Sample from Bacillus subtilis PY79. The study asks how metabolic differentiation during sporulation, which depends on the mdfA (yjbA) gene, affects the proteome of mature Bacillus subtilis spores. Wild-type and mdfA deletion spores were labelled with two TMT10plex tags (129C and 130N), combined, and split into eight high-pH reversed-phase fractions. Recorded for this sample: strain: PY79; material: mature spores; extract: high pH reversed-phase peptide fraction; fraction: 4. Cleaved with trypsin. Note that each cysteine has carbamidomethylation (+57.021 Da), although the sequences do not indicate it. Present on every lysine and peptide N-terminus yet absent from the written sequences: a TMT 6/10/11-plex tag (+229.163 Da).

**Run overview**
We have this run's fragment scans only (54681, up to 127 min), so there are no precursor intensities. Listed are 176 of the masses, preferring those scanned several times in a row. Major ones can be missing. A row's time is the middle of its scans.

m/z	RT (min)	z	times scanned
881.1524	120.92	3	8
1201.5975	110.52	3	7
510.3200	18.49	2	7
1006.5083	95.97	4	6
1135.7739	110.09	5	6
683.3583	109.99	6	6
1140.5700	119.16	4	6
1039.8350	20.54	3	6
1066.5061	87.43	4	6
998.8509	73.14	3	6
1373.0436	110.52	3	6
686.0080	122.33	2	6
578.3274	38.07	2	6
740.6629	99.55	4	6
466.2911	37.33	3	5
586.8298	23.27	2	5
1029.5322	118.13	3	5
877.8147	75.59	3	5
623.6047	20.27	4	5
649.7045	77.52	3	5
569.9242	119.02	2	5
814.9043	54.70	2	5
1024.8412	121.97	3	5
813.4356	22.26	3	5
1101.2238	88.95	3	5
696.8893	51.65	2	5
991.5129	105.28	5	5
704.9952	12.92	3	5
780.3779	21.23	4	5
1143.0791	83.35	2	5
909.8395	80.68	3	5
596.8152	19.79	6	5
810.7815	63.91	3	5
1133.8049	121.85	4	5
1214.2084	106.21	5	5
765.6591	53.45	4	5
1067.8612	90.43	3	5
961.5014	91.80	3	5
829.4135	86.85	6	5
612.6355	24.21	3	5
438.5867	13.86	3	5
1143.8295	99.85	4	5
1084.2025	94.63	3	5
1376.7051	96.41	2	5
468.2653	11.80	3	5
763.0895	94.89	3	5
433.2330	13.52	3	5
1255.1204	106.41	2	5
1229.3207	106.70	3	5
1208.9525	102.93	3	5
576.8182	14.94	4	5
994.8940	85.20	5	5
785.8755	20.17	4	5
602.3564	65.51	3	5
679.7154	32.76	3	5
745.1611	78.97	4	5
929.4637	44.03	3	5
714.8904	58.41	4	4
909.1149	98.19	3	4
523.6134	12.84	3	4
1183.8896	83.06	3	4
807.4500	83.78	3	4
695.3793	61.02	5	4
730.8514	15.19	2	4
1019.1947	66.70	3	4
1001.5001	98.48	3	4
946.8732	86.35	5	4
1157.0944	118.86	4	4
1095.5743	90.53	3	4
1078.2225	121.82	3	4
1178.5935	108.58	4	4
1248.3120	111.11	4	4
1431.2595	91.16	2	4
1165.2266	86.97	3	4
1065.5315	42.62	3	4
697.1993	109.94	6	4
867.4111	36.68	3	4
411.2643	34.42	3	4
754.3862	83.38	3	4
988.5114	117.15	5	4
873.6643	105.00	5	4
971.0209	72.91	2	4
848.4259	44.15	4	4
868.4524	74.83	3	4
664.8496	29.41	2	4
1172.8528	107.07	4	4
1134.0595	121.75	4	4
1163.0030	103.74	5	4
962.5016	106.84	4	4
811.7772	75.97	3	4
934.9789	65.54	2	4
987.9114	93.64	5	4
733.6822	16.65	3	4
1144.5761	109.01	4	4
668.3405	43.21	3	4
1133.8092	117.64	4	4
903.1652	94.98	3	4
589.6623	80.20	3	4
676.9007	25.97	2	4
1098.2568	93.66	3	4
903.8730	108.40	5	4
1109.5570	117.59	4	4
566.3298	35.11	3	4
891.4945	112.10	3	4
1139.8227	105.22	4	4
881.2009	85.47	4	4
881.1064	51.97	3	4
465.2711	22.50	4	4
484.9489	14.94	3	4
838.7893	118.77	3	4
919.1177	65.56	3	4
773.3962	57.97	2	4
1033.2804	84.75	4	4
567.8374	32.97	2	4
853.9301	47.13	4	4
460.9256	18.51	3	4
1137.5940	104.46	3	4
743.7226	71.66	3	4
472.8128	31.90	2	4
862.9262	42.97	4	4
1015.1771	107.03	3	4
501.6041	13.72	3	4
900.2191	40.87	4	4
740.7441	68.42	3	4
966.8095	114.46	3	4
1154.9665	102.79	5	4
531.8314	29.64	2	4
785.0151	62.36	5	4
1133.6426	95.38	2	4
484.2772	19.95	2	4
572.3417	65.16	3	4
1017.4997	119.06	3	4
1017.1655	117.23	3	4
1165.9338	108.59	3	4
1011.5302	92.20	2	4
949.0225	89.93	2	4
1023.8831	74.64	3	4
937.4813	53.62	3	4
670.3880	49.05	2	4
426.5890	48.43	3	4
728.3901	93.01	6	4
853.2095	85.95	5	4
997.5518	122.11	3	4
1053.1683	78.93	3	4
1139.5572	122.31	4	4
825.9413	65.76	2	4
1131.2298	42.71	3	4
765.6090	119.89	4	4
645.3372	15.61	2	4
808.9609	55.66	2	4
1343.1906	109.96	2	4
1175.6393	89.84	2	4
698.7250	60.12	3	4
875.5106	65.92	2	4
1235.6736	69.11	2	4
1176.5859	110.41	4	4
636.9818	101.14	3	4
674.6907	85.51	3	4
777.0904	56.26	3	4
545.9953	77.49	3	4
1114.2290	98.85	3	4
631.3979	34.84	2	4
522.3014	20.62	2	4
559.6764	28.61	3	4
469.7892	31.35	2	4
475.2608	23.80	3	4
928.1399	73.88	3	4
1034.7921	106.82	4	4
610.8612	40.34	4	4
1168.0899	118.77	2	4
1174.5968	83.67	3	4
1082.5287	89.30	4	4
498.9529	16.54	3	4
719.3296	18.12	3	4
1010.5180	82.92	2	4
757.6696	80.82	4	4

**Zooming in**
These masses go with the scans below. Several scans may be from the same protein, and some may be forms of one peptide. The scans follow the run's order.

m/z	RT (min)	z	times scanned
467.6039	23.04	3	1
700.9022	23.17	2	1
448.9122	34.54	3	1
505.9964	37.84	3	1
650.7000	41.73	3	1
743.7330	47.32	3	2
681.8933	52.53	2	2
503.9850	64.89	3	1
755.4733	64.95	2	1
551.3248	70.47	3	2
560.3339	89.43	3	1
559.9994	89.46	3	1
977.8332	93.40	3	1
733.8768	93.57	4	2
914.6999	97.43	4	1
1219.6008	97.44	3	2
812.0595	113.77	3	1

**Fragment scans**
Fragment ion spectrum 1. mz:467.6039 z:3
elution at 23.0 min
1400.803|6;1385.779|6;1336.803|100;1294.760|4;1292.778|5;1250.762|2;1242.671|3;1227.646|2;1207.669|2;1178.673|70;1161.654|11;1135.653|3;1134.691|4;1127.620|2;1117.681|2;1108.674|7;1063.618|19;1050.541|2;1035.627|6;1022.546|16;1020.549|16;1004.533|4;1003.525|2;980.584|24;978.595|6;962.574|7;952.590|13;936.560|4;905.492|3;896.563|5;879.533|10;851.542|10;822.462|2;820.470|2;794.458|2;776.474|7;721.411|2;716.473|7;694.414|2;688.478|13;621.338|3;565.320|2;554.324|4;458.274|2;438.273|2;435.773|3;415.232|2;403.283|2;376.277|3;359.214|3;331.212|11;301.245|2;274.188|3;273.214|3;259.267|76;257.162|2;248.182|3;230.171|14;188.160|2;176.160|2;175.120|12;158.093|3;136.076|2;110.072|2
Peak identities: 175.120: y1 +R | 274.188: y2 +V | 359.214: b1 +E | 716.473: b2 +K | 879.533: b3 +Y | 980.584: b4 +T | 1127.620: b5 +M(+15.99) | 158.093: y1-NH3 | 257.162: y2-NH3 | 458.274: y4-CH4SO | 621.338: y5-CH4SO | 978.595: y6-CH4SO | 962.574: b4-H2O | 1063.618: b5-CH4SO | 688.478: a2 | 851.542: a3 | 952.590: a4 | 1400.803: parent | 136.076: imm Y | 230.171: tag ion
Leading candidate: EKYTM(+15.99)VR
Assignment confidence: confident, 99%

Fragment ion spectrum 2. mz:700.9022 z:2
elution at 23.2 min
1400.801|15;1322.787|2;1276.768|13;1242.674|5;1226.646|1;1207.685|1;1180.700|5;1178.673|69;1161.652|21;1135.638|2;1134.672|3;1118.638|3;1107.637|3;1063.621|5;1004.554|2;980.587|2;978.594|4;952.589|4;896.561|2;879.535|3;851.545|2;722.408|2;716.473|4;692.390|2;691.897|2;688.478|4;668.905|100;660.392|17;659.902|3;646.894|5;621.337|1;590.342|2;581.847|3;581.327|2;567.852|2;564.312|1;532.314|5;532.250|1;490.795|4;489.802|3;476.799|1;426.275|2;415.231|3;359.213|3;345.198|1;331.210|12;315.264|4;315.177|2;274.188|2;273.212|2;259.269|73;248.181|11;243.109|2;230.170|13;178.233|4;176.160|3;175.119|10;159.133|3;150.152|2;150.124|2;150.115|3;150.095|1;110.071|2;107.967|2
The same neutral mass as scan 1, at another charge and at about the same time. Recurring here: that scan's b1, b2, b3, b4, y1 and y2.
Peak identities: 175.119: y1 +R | 274.188: y2 +V | 359.213: b1 +E | 716.473: b2 +K | 879.535: b3 +Y | 980.587: b4 +T | 490.795: b4++ | 564.312: b5++ +M(+15.99) | 621.337: y5-CH4SO | 978.594: y6-CH4SO | 1063.621: b5-CH4SO | 688.478: a2 | 851.545: a3 | 952.589: a4 | 668.905: parent-CH4SO++ | 691.897: parent-H2O++ | 692.390: parent-NH3++ | 1400.801: parent | 230.170: tag ion
Leading candidate: EKYTM(+15.99)VR
Assignment confidence: probable, 90%

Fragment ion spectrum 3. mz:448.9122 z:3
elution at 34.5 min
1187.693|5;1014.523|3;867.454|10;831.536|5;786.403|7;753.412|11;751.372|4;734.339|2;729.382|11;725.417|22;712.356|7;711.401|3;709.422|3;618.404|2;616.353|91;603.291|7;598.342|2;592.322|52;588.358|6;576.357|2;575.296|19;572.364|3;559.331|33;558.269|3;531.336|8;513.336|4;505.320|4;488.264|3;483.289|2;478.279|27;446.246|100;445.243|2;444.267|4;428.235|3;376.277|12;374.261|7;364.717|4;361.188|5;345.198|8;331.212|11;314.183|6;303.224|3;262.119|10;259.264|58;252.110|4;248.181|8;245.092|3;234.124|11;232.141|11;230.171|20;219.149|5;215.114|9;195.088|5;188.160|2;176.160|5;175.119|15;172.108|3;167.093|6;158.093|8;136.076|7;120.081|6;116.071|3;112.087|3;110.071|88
Peak identities: 175.119: y1 +R | 232.141: y2 +G | 478.279: y4 +FV | 592.322: y5 +N | 729.382: y6 +H | 786.403: y7 +G | 446.246: b2 +TD | 559.331: b3 +L | 616.353: b4 +G | 753.412: b5 +H | 867.454: b6 +N | 1014.523: b7 +F | 158.093: y1-NH3 | 215.114: y2-NH3 | 314.183: y3-NH3 | 575.296: y5-NH3 | 712.356: y6-NH3 | 428.235: b2-H2O | 598.342: b4-H2O | 303.224: a1 | 531.336: a3 | 588.358: a4 | 725.417: a5 | 167.093: internal GH-CO | 195.088: internal GH | 234.124: internal NF-CO | 252.110: internal HN | 262.119: internal NF | 361.188: internal NFV | 110.071: imm H | 112.087: imm R-NH3 | 120.081: imm F | 230.171: tag ion
Leading candidate: TDLGHNFVGR
Assignment confidence: confident, 98%

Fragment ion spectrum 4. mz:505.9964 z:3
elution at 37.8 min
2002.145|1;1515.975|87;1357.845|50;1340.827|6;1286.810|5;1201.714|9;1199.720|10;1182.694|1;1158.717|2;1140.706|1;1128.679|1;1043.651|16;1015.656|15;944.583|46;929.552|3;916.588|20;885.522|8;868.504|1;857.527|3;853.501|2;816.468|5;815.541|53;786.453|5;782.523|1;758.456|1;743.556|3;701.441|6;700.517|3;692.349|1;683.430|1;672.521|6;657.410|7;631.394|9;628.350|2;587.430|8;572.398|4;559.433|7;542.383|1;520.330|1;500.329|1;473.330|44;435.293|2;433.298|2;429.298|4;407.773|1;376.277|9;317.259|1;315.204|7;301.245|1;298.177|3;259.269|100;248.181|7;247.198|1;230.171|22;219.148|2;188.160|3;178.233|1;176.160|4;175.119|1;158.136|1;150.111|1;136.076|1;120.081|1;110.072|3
Peak identities: 376.277: y1 +K | 473.330: y2 +P | 572.398: y3 +V | 701.441: y4 +E | 816.468: y5 +D | 929.552: y6 +I | 587.430: b1 +K | 700.517: b2 +I | 815.541: b3 +D | 944.583: b4 +E | 1043.651: b5 +V | 1140.706: b6 +P | 683.430: y4-H2O | 559.433: a1 | 672.521: a2 | 916.588: a4 | 1015.656: a5 | 1515.975: parent | 230.171: tag ion
Leading candidate: KIDEVPK
Assignment confidence: confident, 99%

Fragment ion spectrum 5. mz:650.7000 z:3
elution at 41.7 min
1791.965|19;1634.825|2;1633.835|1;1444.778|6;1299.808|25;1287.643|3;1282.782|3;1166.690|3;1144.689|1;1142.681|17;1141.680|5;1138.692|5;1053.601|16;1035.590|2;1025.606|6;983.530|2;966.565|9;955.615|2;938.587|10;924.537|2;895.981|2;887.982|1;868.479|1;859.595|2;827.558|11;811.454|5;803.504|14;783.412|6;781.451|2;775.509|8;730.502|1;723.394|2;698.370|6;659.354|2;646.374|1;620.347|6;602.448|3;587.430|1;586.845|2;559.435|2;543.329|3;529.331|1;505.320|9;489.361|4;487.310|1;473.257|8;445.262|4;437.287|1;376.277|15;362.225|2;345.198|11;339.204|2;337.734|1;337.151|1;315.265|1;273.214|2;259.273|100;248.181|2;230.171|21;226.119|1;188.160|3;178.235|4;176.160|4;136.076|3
Peak identities: 376.277: y1 +K | 505.320: y2 +E | 620.347: y3 +D | 783.412: y4 +Y | 983.530: y6 +SL | 587.430: b1 +K | 337.734: b2++ +S | 803.504: b3 +E | 966.565: b4 +Y | 1053.601: b5 +S | 1166.690: b6 +L | 1444.778: b8 +YD | 487.310: y2-H2O | 1035.590: b5-H2O | 559.435: a1 | 775.509: a3 | 1025.606: a5 | 1138.692: a6 | 136.076: imm Y | 230.171: tag ion
Leading candidate: KSEYSLYDEK as its M+1 isotope
Assignment confidence: confident, 99%

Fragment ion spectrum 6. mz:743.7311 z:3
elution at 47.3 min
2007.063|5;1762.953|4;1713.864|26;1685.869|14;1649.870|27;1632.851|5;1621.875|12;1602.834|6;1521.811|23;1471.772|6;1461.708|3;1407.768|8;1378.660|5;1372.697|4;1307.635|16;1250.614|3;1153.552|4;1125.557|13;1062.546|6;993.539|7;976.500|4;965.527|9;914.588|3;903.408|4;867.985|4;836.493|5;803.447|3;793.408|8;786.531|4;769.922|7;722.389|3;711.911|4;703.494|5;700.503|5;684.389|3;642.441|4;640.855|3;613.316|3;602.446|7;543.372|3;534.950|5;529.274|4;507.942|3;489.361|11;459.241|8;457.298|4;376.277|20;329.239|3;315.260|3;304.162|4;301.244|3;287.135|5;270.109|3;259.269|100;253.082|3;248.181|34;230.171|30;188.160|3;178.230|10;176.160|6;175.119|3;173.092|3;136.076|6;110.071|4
Peak identities: 376.277: y1 +K | 489.361: y2 +I | 602.446: y3 +L | 703.494: y4 +T | 993.539: b6 | 1153.552: b7 +C | 1250.614: b8 +P | 1307.635: b9 +G | 1378.660: b10 +A | 786.531: y5-CH4SO | 914.588: y7-CH4SO | 684.389: b4-NH3 | 976.500: b6-NH3 | 1461.708: b11-CH4SO | 965.527: a6 | 1125.557: a7 | 136.076: imm Y | 230.171: tag ion
Leading candidate: SREVYECPGAM(+15.99)TLIK as its M+1 isotope
Assignment confidence: confident, 99%

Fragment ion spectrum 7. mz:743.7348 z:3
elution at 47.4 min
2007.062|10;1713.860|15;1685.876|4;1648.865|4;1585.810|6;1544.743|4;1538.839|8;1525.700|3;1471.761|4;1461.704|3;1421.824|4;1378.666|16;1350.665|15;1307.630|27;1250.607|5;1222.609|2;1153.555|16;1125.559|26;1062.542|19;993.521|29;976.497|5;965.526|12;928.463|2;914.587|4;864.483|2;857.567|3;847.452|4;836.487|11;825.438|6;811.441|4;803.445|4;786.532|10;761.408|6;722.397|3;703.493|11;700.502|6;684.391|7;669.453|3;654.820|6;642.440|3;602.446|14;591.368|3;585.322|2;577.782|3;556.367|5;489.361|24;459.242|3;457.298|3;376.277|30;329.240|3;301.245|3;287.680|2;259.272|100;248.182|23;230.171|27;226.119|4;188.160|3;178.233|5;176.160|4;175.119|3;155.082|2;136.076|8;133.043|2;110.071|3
Peak identities: 376.277: y1 +K | 489.361: y2 +I | 602.446: y3 +L | 703.493: y4 +T | 864.483: b5 | 993.521: b6 +E | 1153.555: b7 +C | 1250.607: b8 +P | 1307.630: b9 +G | 1378.666: b10 +A | 1525.700: b11 +M(+15.99) | 786.532: y5-CH4SO | 857.567: y6-CH4SO | 914.587: y7-CH4SO | 585.322: b3-NH3 | 684.391: b4-NH3 | 847.452: b5-NH3 | 976.497: b6-NH3 | 1461.704: b11-CH4SO | 836.487: a5 | 965.526: a6 | 1125.559: a7 | 1222.609: a8 | 1350.665: a10 | 226.119: internal PGA | 133.043: imm C(cam) | 136.076: imm Y | 230.171: tag ion
Leading candidate: SREVYECPGAM(+15.99)TLIK as its M+1 isotope
Assignment confidence: confident, 99%

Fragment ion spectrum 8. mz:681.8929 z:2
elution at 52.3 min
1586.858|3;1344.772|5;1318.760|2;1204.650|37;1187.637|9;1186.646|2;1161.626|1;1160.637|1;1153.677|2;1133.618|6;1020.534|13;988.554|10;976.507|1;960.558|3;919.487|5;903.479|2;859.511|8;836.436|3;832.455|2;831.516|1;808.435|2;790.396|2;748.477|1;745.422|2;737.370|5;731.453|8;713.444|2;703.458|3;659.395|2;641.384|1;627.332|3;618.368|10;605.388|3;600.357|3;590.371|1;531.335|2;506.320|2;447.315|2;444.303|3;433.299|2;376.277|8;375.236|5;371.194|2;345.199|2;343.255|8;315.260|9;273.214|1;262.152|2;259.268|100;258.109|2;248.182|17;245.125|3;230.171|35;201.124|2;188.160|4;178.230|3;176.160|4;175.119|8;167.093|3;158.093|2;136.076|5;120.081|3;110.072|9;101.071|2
Peak identities: 175.119: y1 +R | 262.152: y2 +S | 375.236: y3 +I | 745.422: y6 +LQE | 832.455: y7 +S | 919.487: y8 +S | 1020.534: y9 +T | 343.255: b1 +L | 444.303: b2 +T | 531.335: b3 +S | 618.368: b4 +S | 731.453: b5 +L | 859.511: b6 +Q | 988.554: b7 +E | 158.093: y1-NH3 | 245.125: y2-NH3 | 600.357: b4-H2O | 713.444: b5-H2O | 315.260: a1 | 590.371: a4 | 703.458: a5 | 831.516: a6 | 960.558: a7 | 371.194: internal LQE | 101.071: imm Q | 230.171: tag ion
Leading candidate: LTSSLQEISR
Assignment confidence: confident, 99%

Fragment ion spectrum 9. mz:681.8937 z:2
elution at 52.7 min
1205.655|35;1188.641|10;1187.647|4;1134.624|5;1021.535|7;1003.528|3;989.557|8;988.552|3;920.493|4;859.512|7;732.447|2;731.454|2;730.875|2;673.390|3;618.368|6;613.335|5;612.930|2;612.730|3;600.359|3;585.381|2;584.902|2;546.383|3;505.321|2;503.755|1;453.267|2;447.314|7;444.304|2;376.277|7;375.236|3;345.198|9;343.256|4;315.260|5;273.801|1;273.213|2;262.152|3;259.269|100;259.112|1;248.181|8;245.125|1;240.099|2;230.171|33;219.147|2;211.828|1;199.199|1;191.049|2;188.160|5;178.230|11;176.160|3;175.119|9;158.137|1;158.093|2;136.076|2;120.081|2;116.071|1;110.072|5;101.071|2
Same precursor as scan 8 and at about the same time. Recurring here: scan 8's b2, b4, b5, b6, b7, y1, y2 and y3.
Peak identities: 175.119: y1 +R | 262.152: y2 +S | 375.236: y3 +I | 343.256: b1 +L | 444.304: b2 +T | 618.368: b4 +SS | 731.454: b5 +L | 859.512: b6 +Q | 988.552: b7 +E | 158.093: y1-NH3 | 245.125: y2-NH3 | 600.359: b4-H2O | 315.260: a1 | 101.071: imm Q | 230.171: tag ion
Leading candidate: LTSSLQEISR
Assignment confidence: probable, 90%

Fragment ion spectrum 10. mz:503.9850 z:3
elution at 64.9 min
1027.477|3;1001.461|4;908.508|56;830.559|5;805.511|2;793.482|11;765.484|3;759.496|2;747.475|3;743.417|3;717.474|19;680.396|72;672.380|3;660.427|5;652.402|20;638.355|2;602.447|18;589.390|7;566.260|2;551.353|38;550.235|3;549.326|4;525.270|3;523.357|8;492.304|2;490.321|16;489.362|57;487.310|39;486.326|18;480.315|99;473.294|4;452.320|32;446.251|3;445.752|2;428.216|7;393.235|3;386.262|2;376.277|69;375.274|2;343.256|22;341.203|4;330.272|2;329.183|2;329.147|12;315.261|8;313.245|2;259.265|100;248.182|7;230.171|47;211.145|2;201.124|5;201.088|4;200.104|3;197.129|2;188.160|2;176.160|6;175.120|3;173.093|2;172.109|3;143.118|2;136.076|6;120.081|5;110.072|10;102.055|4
Peak identities: 376.277: y1 +K | 489.362: y2 +L | 602.447: y3 +I | 717.474: y4 +D | 830.559: y5 +L | 343.256: b1 +L | 480.315: b2 +H | 551.353: b3 +A | 680.396: b4 +E | 793.482: b5 +L | 908.508: b6 +D | 445.752: b6-H2O++ | 315.261: a1 | 452.320: a2 | 523.357: a3 | 652.402: a4 | 765.484: a5 | 173.093: internal AE-CO | 201.088: internal AE | 102.055: imm E | 110.072: imm H | 230.171: tag ion | 446.251: b6-H2O++ 13C
Leading candidate: LHAELDILK
Assignment confidence: confident, 99%

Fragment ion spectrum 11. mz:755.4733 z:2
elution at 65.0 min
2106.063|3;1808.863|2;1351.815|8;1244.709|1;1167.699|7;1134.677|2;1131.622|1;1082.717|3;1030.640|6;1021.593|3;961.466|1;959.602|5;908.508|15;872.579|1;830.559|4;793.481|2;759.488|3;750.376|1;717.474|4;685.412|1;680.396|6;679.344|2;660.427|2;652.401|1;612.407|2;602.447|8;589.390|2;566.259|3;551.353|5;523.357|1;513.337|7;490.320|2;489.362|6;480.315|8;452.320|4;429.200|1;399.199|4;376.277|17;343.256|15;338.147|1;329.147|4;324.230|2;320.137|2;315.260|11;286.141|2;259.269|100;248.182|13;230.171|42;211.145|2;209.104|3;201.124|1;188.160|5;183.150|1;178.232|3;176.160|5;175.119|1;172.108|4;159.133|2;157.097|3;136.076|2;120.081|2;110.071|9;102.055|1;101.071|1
Same neutral mass as scan 10, in a different charge state and at about the same time. The peaks in common include that scan's b4, b5, b6, y1, y2, y3, y4 and y5.
Peak identities: 376.277: y1 +K | 489.362: y2 +L | 602.447: y3 +I | 717.474: y4 +D | 830.559: y5 +L | 959.602: y6 +E | 1030.640: y7 +A | 1167.699: y8 +H | 343.256: b1 +L | 480.315: b2 +H | 551.353: b3 +A | 680.396: b4 +E | 793.481: b5 +L | 908.508: b6 +D | 1021.593: b7 +I | 1134.677: b8 +L | 315.260: a1 | 452.320: a2 | 523.357: a3 | 652.401: a4 | 320.137: internal HAE-H2O | 338.147: internal HAE | 429.200: internal AELD | 102.055: imm E | 110.071: imm H | 230.171: tag ion
Leading candidate: LHAELDILK
Assignment confidence: confident, 99%

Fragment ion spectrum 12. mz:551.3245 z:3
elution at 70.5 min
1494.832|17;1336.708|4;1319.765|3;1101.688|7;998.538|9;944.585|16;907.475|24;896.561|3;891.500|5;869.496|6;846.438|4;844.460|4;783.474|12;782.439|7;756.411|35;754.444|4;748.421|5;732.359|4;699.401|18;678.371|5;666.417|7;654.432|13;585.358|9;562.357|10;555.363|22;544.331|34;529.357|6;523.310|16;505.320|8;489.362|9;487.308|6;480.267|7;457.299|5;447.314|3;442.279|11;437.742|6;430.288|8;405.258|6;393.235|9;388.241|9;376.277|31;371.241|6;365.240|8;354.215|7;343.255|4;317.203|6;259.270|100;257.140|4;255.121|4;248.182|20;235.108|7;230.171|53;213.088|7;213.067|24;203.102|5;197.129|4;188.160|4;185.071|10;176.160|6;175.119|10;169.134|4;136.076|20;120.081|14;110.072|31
Peak identities: 175.119: y1 +R | 371.241: y3 +PV | 442.279: y4 +A | 555.363: y5 +I | 654.432: y6 +V | 783.474: y7 +E | 896.561: y8 +L | 317.203: b1 +S | 430.288: b2 +L | 544.331: b3 +N | 756.411: b5 +PD | 869.496: b6 +L | 998.538: b7 +E | 354.215: y3-NH3 | 230.171: tag ion
Leading candidate: SLNPDLEVIAPVR
Assignment confidence: confident, 99%

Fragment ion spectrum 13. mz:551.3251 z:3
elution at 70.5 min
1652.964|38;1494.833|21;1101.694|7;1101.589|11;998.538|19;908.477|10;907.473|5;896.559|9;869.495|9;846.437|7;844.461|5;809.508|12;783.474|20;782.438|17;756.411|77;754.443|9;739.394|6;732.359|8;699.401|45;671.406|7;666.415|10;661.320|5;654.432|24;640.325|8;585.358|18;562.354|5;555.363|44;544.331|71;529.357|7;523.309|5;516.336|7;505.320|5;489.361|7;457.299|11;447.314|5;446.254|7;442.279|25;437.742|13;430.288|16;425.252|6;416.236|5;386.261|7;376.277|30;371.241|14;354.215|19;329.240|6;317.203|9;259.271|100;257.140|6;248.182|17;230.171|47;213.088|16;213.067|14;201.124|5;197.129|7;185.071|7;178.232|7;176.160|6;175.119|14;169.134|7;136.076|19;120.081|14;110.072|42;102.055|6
The same precursor as scan 12 and at about the same time. Shared peaks include that scan's b7, y1, y3, y4, y5, y6, y7 and y8.
Peak identities: 175.119: y1 +R | 371.241: y3 +PV | 442.279: y4 +A | 555.363: y5 +I | 654.432: y6 +V | 783.474: y7 +E | 896.559: y8 +L | 317.203: b1 +S | 430.288: b2 +L | 544.331: b3 +N | 756.411: b5 +PD | 869.495: b6 +L | 998.538: b7 +E | 354.215: y3-NH3 | 425.252: y4-NH3 | 516.336: a3 | 102.055: imm E | 230.171: tag ion
Leading candidate: SLNPDLEVIAPVR
Assignment confidence: confident, 99%

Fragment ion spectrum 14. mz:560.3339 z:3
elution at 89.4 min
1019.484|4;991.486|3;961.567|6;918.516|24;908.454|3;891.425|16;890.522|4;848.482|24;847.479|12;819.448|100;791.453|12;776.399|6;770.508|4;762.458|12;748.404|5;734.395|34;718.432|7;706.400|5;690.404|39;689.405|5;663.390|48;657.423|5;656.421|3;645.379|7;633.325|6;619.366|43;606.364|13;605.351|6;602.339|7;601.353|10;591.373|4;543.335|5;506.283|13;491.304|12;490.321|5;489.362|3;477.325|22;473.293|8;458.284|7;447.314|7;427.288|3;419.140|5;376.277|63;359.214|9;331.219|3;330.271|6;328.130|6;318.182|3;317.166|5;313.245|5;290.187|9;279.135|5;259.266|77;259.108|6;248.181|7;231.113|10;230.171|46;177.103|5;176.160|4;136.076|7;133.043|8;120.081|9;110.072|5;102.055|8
Peak identities: 376.277: y1 +K | 491.304: y2 +D | 619.366: y3 +Q | 718.432: y4 +V | 359.214: b1 +E | 458.284: b2 +V | 605.351: b3 +F | 734.395: b4 +E | 847.479: b5 +L | 473.293: y2-H2O | 601.353: y3-H2O | 602.339: y3-NH3 | 331.219: a1 | 706.400: a4 | 102.055: imm E | 120.081: imm F | 230.171: tag ion | 848.482: b5 13C
Leading candidate: EVFELLVQDK as its M+1 isotope
Assignment confidence: confident, 99%

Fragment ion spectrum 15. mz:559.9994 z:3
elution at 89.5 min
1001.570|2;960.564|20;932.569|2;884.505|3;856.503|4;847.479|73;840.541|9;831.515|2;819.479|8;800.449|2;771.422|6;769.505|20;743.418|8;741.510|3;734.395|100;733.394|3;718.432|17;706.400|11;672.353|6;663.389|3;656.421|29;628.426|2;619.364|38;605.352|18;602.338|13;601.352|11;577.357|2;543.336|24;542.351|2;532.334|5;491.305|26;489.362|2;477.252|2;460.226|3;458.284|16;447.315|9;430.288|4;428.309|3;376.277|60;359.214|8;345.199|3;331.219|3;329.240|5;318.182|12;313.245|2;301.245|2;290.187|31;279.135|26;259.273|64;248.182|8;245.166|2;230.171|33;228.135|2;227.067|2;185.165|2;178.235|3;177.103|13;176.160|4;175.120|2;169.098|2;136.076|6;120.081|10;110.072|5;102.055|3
Peak identities: 376.277: y1 +K | 491.305: y2 +D | 619.364: y3 +Q | 718.432: y4 +V | 831.515: y5 +L | 359.214: b1 +E | 458.284: b2 +V | 605.352: b3 +F | 734.395: b4 +E | 847.479: b5 +L | 960.564: b6 +L | 601.352: y3-H2O | 602.338: y3-NH3 | 331.219: a1 | 430.288: a2 | 577.357: a3 | 706.400: a4 | 819.479: a5 | 932.569: a6 | 228.135: internal VQ | 102.055: imm E | 120.081: imm F | 230.171: tag ion
Leading candidate: EVFELLVQDK
Assignment confidence: confident, 99%

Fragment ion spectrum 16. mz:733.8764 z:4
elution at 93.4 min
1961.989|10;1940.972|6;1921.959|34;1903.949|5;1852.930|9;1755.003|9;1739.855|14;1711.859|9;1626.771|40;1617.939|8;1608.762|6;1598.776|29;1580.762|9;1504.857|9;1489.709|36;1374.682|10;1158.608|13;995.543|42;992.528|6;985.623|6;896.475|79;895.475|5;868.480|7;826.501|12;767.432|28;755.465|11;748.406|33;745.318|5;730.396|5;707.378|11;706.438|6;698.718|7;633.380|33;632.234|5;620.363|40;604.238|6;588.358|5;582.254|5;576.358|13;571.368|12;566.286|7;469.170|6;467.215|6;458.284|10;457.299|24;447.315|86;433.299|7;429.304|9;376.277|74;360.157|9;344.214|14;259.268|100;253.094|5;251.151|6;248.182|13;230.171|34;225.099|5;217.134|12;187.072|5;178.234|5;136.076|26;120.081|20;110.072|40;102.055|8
Peak identities: 376.277: y1 +K | 447.315: y2 +A | 576.358: y3 +E | 633.380: y4 +G | 748.406: y5 +D | 895.475: y6 +F | 992.528: y7 +P | 344.214: b1 +N | 457.299: b2 +I | 620.363: b3 +Y | 767.432: b4 +F | 896.475: b5 +E | 995.543: b6 +V | 1158.608: b7 +Y | 1374.682: b9 +TD | 1489.709: b10 +D | 1626.771: b11 +H | 1739.855: b12 +L | 1852.930: b13 +L | 730.396: y5-H2O | 1608.762: b11-H2O | 1921.959: b14-H2O | 429.304: a2 | 868.480: a5 | 1598.776: a11 | 1711.859: a12 | 187.072: internal GE | 225.099: internal DH-CO | 251.151: internal HL | 253.094: internal DH | 360.157: internal PFD | 469.170: internal TDDH | 102.055: imm E | 110.072: imm H | 120.081: imm F | 136.076: imm Y | 230.171: tag ion
Leading candidate: NIYFEVYTDDHLLSPFDGEAK as its M+1 isotope
Assignment confidence: confident, 99%

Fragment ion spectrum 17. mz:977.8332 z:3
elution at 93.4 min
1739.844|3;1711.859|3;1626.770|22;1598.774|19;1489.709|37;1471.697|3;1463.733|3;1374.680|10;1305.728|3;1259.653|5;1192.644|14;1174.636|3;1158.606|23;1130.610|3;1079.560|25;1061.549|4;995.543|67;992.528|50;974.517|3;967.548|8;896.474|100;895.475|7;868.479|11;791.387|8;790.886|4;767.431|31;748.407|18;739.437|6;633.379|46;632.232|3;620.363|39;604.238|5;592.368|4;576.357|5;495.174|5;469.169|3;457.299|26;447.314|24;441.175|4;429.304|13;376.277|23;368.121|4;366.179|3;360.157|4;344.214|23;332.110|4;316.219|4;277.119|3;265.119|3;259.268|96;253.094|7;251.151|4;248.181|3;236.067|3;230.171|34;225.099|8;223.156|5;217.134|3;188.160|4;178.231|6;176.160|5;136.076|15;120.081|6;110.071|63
Peak identities: 376.277: y1 +K | 447.314: y2 +A | 576.357: y3 +E | 633.379: y4 +G | 748.407: y5 +D | 895.475: y6 +F | 992.528: y7 +P | 1079.560: y8 +S | 1192.644: y9 +L | 1305.728: y10 +L | 344.214: b1 +N | 457.299: b2 +I | 620.363: b3 +Y | 767.431: b4 +F | 896.474: b5 +E | 995.543: b6 +V | 1158.606: b7 +Y | 1259.653: b8 +T | 1374.680: b9 +D | 1489.709: b10 +D | 1626.770: b11 +H | 1739.844: b12 +L | 974.517: y7-H2O | 1061.549: y8-H2O | 1174.636: y9-H2O | 1471.697: b10-H2O | 316.219: a1 | 429.304: a2 | 592.368: a3 | 739.437: a4 | 868.479: a5 | 967.548: a6 | 1130.610: a7 | 1598.774: a11 | 1711.859: a12 | 223.156: internal HL-CO | 225.099: internal DH-CO | 251.151: internal HL | 253.094: internal DH | 265.119: internal YT | 277.119: internal FE | 332.110: internal TDD | 360.157: internal PFD | 366.179: internal DHL | 368.121: internal DDH | 469.169: internal TDDH | 495.174: internal YTDD | 110.071: imm H | 120.081: imm F | 136.076: imm Y | 230.171: tag ion
Leading candidate: NIYFEVYTDDHLLSPFDGEAK
Assignment confidence: confident, 99%

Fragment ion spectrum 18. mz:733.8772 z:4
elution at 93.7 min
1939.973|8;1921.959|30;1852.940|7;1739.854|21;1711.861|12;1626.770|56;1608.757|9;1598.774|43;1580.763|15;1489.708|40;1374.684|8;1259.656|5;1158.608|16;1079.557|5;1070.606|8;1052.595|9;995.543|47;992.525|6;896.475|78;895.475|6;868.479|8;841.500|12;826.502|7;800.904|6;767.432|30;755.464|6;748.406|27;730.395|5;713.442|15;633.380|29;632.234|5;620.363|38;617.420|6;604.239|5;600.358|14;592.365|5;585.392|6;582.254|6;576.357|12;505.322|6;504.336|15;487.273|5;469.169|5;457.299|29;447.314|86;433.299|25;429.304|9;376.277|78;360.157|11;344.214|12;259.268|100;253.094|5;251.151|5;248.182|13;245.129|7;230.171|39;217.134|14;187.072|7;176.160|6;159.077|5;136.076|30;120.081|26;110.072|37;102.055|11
Peak identities: 376.277: y1 +K | 447.314: y2 +A | 576.357: y3 +E | 633.380: y4 +G | 748.406: y5 +D | 895.475: y6 +F | 992.525: y7 +P | 1079.557: y8 +S | 344.214: b1 +N | 457.299: b2 +I | 620.363: b3 +Y | 767.432: b4 +F | 896.475: b5 +E | 995.543: b6 +V | 1158.608: b7 +Y | 1259.656: b8 +T | 1374.684: b9 +D | 1489.708: b10 +D | 1626.770: b11 +H | 1739.854: b12 +L | 1852.940: b13 +L | 1939.973: b14 +S | 730.395: y5-H2O | 1608.757: b11-H2O | 1921.959: b14-H2O | 429.304: a2 | 592.365: a3 | 868.479: a5 | 1598.774: a11 | 1711.861: a12 | 159.077: internal GE-CO | 187.072: internal GE | 217.134: internal PF-CO | 245.129: internal PF | 251.151: internal HL | 253.094: internal DH | 360.157: internal PFD | 469.169: internal TDDH | 102.055: imm E | 110.072: imm H | 120.081: imm F | 136.076: imm Y | 230.171: tag ion
Leading candidate: NIYFEVYTDDHLLSPFDGEAK as its M+1 isotope
Assignment confidence: confident, 99%

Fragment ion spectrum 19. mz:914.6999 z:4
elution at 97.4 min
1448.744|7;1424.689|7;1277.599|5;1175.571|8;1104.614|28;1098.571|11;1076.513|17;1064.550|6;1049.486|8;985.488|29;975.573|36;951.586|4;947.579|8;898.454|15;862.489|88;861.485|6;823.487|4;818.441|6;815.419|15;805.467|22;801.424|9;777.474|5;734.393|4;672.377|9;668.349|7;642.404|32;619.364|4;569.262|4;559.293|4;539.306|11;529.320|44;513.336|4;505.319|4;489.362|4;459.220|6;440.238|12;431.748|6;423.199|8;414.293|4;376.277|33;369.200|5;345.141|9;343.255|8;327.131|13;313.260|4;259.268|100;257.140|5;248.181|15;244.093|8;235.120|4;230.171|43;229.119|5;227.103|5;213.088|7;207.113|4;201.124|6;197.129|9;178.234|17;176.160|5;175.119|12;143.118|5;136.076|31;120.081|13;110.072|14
Peak identities: 175.119: y1 +R | 369.200: y3 +GH | 440.238: y4 +A | 539.306: y5 +V | 668.349: y6 +E | 815.419: y7 +F | 1049.486: y9 +SM(+15.99) | 1277.599: y11 +DL | 343.255: b1 +L | 414.293: b2 +A | 529.320: b3 +D | 642.404: b4 +I | 805.467: b5 +Y | 862.489: b6 +G | 975.573: b7 +I | 1104.614: b8 +E | 1448.744: b11 +TQD | 898.454: y8-CH4SO | 985.488: y9-CH4SO | 1098.571: y10-CH4SO | 1424.689: y13-CH4SO | 777.474: a5 | 947.579: a7 | 201.124: internal LS | 229.119: internal DI | 244.093: internal QD | 327.131: internal PND | 345.141: internal TQD | 110.072: imm H | 120.081: imm F | 136.076: imm Y | 230.171: tag ion
Leading candidate: LADIYGIETQDIYAIGDSPNDLSM(+15.99)FEVAGHR
Assignment confidence: possible, 50%
Next best: LADLYGIETQDIYAIGDSPNDLSM(+15.99)FEVAGHR - possible, 50%
The sequence fits with Ile and with Leu.

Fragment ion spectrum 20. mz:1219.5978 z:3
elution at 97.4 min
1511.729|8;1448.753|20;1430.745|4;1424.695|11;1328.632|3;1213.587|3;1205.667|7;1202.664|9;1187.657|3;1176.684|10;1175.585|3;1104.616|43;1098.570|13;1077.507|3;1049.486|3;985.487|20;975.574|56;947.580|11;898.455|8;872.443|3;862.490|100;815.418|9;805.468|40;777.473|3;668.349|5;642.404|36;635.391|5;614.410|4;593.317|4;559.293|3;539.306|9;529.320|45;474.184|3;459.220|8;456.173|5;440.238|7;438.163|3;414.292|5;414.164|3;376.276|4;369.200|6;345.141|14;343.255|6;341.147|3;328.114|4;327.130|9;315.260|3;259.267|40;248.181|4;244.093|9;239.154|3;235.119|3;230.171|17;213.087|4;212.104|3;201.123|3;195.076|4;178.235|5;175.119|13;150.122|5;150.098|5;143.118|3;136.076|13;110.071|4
Peak identities: 175.119: y1 +R | 369.200: y3 +GH | 440.238: y4 +A | 539.306: y5 +V | 668.349: y6 +E | 815.418: y7 +F | 1049.486: y9 +SM(+15.99) | 343.255: b1 +L | 414.292: b2 +A | 529.320: b3 +D | 642.404: b4 +I | 805.468: b5 +Y | 862.490: b6 +G | 975.574: b7 +I | 1104.616: b8 +E | 1205.667: b9 +T | 1448.753: b11 +QD | 898.455: y8-CH4SO | 985.487: y9-CH4SO | 1098.570: y10-CH4SO | 1424.695: y13-CH4SO | 1511.729: y14-CH4SO | 1187.657: b9-H2O | 1430.745: b11-H2O | 315.260: a1 | 614.410: a4 | 777.473: a5 | 947.580: a7 | 1213.587: parent-NH3+++ | 201.123: internal LS | 212.104: internal PN | 244.093: internal QD | 327.130: internal PND | 345.141: internal TQD | 414.164: internal DSPN | 474.184: internal ETQD | 110.071: imm H | 136.076: imm Y | 230.171: tag ion
Leading candidate: LADIYGIETQDIYAIGDSPNDLSM(+15.99)FEVAGHR as its M+1 isotope
Assignment confidence: possible, 50%
Next best: LADLYGIETQDIYAIGDSPNDLSM(+15.99)FEVAGHR as its M+1 isotope - possible, 50%
The sequence fits with Ile and with Leu.

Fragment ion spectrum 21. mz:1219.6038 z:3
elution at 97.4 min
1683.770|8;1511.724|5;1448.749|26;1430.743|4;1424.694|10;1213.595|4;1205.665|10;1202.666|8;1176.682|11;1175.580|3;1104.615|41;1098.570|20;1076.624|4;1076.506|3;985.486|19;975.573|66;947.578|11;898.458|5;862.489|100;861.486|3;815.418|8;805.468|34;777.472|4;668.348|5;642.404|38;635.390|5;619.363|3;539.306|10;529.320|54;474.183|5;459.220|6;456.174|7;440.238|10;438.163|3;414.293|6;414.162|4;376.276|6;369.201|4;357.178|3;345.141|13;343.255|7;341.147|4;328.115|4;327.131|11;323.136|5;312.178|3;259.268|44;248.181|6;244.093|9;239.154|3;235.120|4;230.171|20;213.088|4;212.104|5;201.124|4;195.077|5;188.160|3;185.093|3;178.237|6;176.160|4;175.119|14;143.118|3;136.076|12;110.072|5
Peak identities: 175.119: y1 +R | 312.178: y2 +H | 369.201: y3 +G | 440.238: y4 +A | 539.306: y5 +V | 668.348: y6 +E | 815.418: y7 +F | 343.255: b1 +L | 414.293: b2 +A | 529.320: b3 +D | 642.404: b4 +I | 805.468: b5 +Y | 862.489: b6 +G | 975.573: b7 +I | 1104.615: b8 +E | 1205.665: b9 +T | 1448.749: b11 +QD | 898.458: y8-CH4SO | 985.486: y9-CH4SO | 1098.570: y10-CH4SO | 1424.694: y13-CH4SO | 1511.724: y14-CH4SO | 1683.770: y16-CH4SO | 1430.743: b11-H2O | 777.472: a5 | 947.578: a7 | 1076.624: a8 | 1213.595: parent-NH3+++ | 185.093: internal SP | 201.124: internal LS | 212.104: internal PN | 244.093: internal QD | 327.131: internal PND | 345.141: internal TQD | 357.178: internal QDI | 414.162: internal DSPN | 474.183: internal ETQD | 110.072: imm H | 136.076: imm Y | 230.171: tag ion
Leading candidate: LADIYGIETQDIYAIGDSPNDLSM(+15.99)FEVAGHR as its M+1 isotope
Assignment confidence: possible, 50%
Next best: LADLYGIETQDIYAIGDSPNDLSM(+15.99)FEVAGHR as its M+1 isotope - possible, 50%
The sequence fits with Ile and with Leu.

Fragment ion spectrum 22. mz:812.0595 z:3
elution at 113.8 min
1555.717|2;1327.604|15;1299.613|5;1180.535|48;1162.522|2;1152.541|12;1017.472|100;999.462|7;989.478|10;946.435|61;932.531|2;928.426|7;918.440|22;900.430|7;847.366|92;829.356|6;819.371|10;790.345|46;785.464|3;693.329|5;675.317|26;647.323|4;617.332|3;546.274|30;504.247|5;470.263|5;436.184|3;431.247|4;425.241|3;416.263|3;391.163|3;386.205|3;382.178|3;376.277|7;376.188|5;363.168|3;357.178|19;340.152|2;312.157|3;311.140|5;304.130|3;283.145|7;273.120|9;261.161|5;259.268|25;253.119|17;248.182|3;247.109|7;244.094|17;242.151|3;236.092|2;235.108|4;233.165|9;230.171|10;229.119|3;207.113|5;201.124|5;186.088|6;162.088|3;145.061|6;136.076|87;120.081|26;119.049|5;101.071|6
Peak identities: 253.119: y2 +YA | 431.247: b2 +SN | 546.274: b3 +D | 675.317: b4 +E | 790.345: b5 +N(+0.98) | 847.366: b6 +G | 946.435: b7 +V | 1017.472: b8 +A | 1180.535: b9 +Y | 1327.604: b10 +F | 1555.717: b12 +ID | 235.108: y2-H2O | 363.168: y3-H2O | 829.356: b6-H2O | 928.426: b7-H2O | 999.462: b8-H2O | 1162.522: b9-H2O | 647.323: a4 | 819.371: a6 | 918.440: a7 | 989.478: a8 | 1152.541: a9 | 1299.613: a10 | 145.061: internal SG | 186.088: internal GQ | 201.124: internal LS | 229.119: internal ID | 233.165: internal FI-CO | 242.151: internal QL | 244.094: internal DQ | 261.161: internal FI | 273.120: internal SGQ | 283.145: internal YF-CO | 311.140: internal YF | 357.178: internal IDQ | 376.188: internal FID | 382.178: internal AYF | 386.205: internal LSGQ | 436.184: internal SGQY | 470.263: internal IDQL | 504.247: internal FIDQ | 101.071: imm Q | 120.081: imm F | 136.076: imm Y | 230.171: tag ion
Leading candidate: SNDEN(+0.98)GVAYFIDQLLSGQYA
Assignment confidence: confident, 99%

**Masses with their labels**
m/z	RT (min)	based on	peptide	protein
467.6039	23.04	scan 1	EKYTM(+15.99)VR	yxeH
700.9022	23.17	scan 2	EKYTM(+15.99)VR	yxeH
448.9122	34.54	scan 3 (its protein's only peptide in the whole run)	TDLGHNFVGR	wprA (rests on one peptide)
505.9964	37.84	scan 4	KIDEVPK	yxeH
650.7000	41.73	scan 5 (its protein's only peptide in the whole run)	KSEYSLYDEK as its M+1 isotope	argG (rests on one peptide)
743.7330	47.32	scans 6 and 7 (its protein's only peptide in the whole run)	SREVYECPGAM(+15.99)TLIK as its M+1 isotope	argG (rests on one peptide)
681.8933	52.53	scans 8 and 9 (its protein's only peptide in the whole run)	LTSSLQEISR	yodH (rests on one peptide)
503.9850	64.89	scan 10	LHAELDILK	ywtE
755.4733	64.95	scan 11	LHAELDILK	ywtE
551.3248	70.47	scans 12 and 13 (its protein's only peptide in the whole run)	SLNPDLEVIAPVR	argG (rests on one peptide)
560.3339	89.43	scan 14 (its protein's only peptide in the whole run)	EVFELLVQDK as its M+1 isotope	gerE (rests on one peptide)
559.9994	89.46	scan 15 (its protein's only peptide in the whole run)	EVFELLVQDK	gerE (rests on one peptide)
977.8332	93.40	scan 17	NIYFEVYTDDHLLSPFDGEAK	ywtE
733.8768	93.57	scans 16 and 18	NIYFEVYTDDHLLSPFDGEAK as its M+1 isotope	ywtE
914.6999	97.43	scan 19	LADIYGIETQDIYAIGDSPNDLSM(+15.99)FEVAGHR (I or L uncertain)	ywtE
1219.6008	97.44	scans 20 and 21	LADIYGIETQDIYAIGDSPNDLSM(+15.99)FEVAGHR as its M+1 isotope (I or L uncertain)	ywtE
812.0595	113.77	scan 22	SNDEN(+0.98)GVAYFIDQLLSGQYA	ywtE

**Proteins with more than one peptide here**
- Scans 1, 2 and 4: 2 peptides of Putative phosphatase YxeH (yxeH, P54947). These scans cover residues 140-146 and 175-181 of its 270 residues.
- Scans 5, 6, 7, 12 and 13: 3 peptides of Argininosuccinate synthase (argG, O34347). These scans cover residues 134-146, 268-282 and 354-363 of its 403 residues.
- Scans 10, 11, 16, 17, 18, 19, 20, 21 and 22: 4 peptides of 5-amino-6-(5-phospho-D-ribitylamino)uracil phosphatase YwtE (ywtE, P96741). These scans cover residues 96-125, 217-247 and 267-286 of its 286 residues.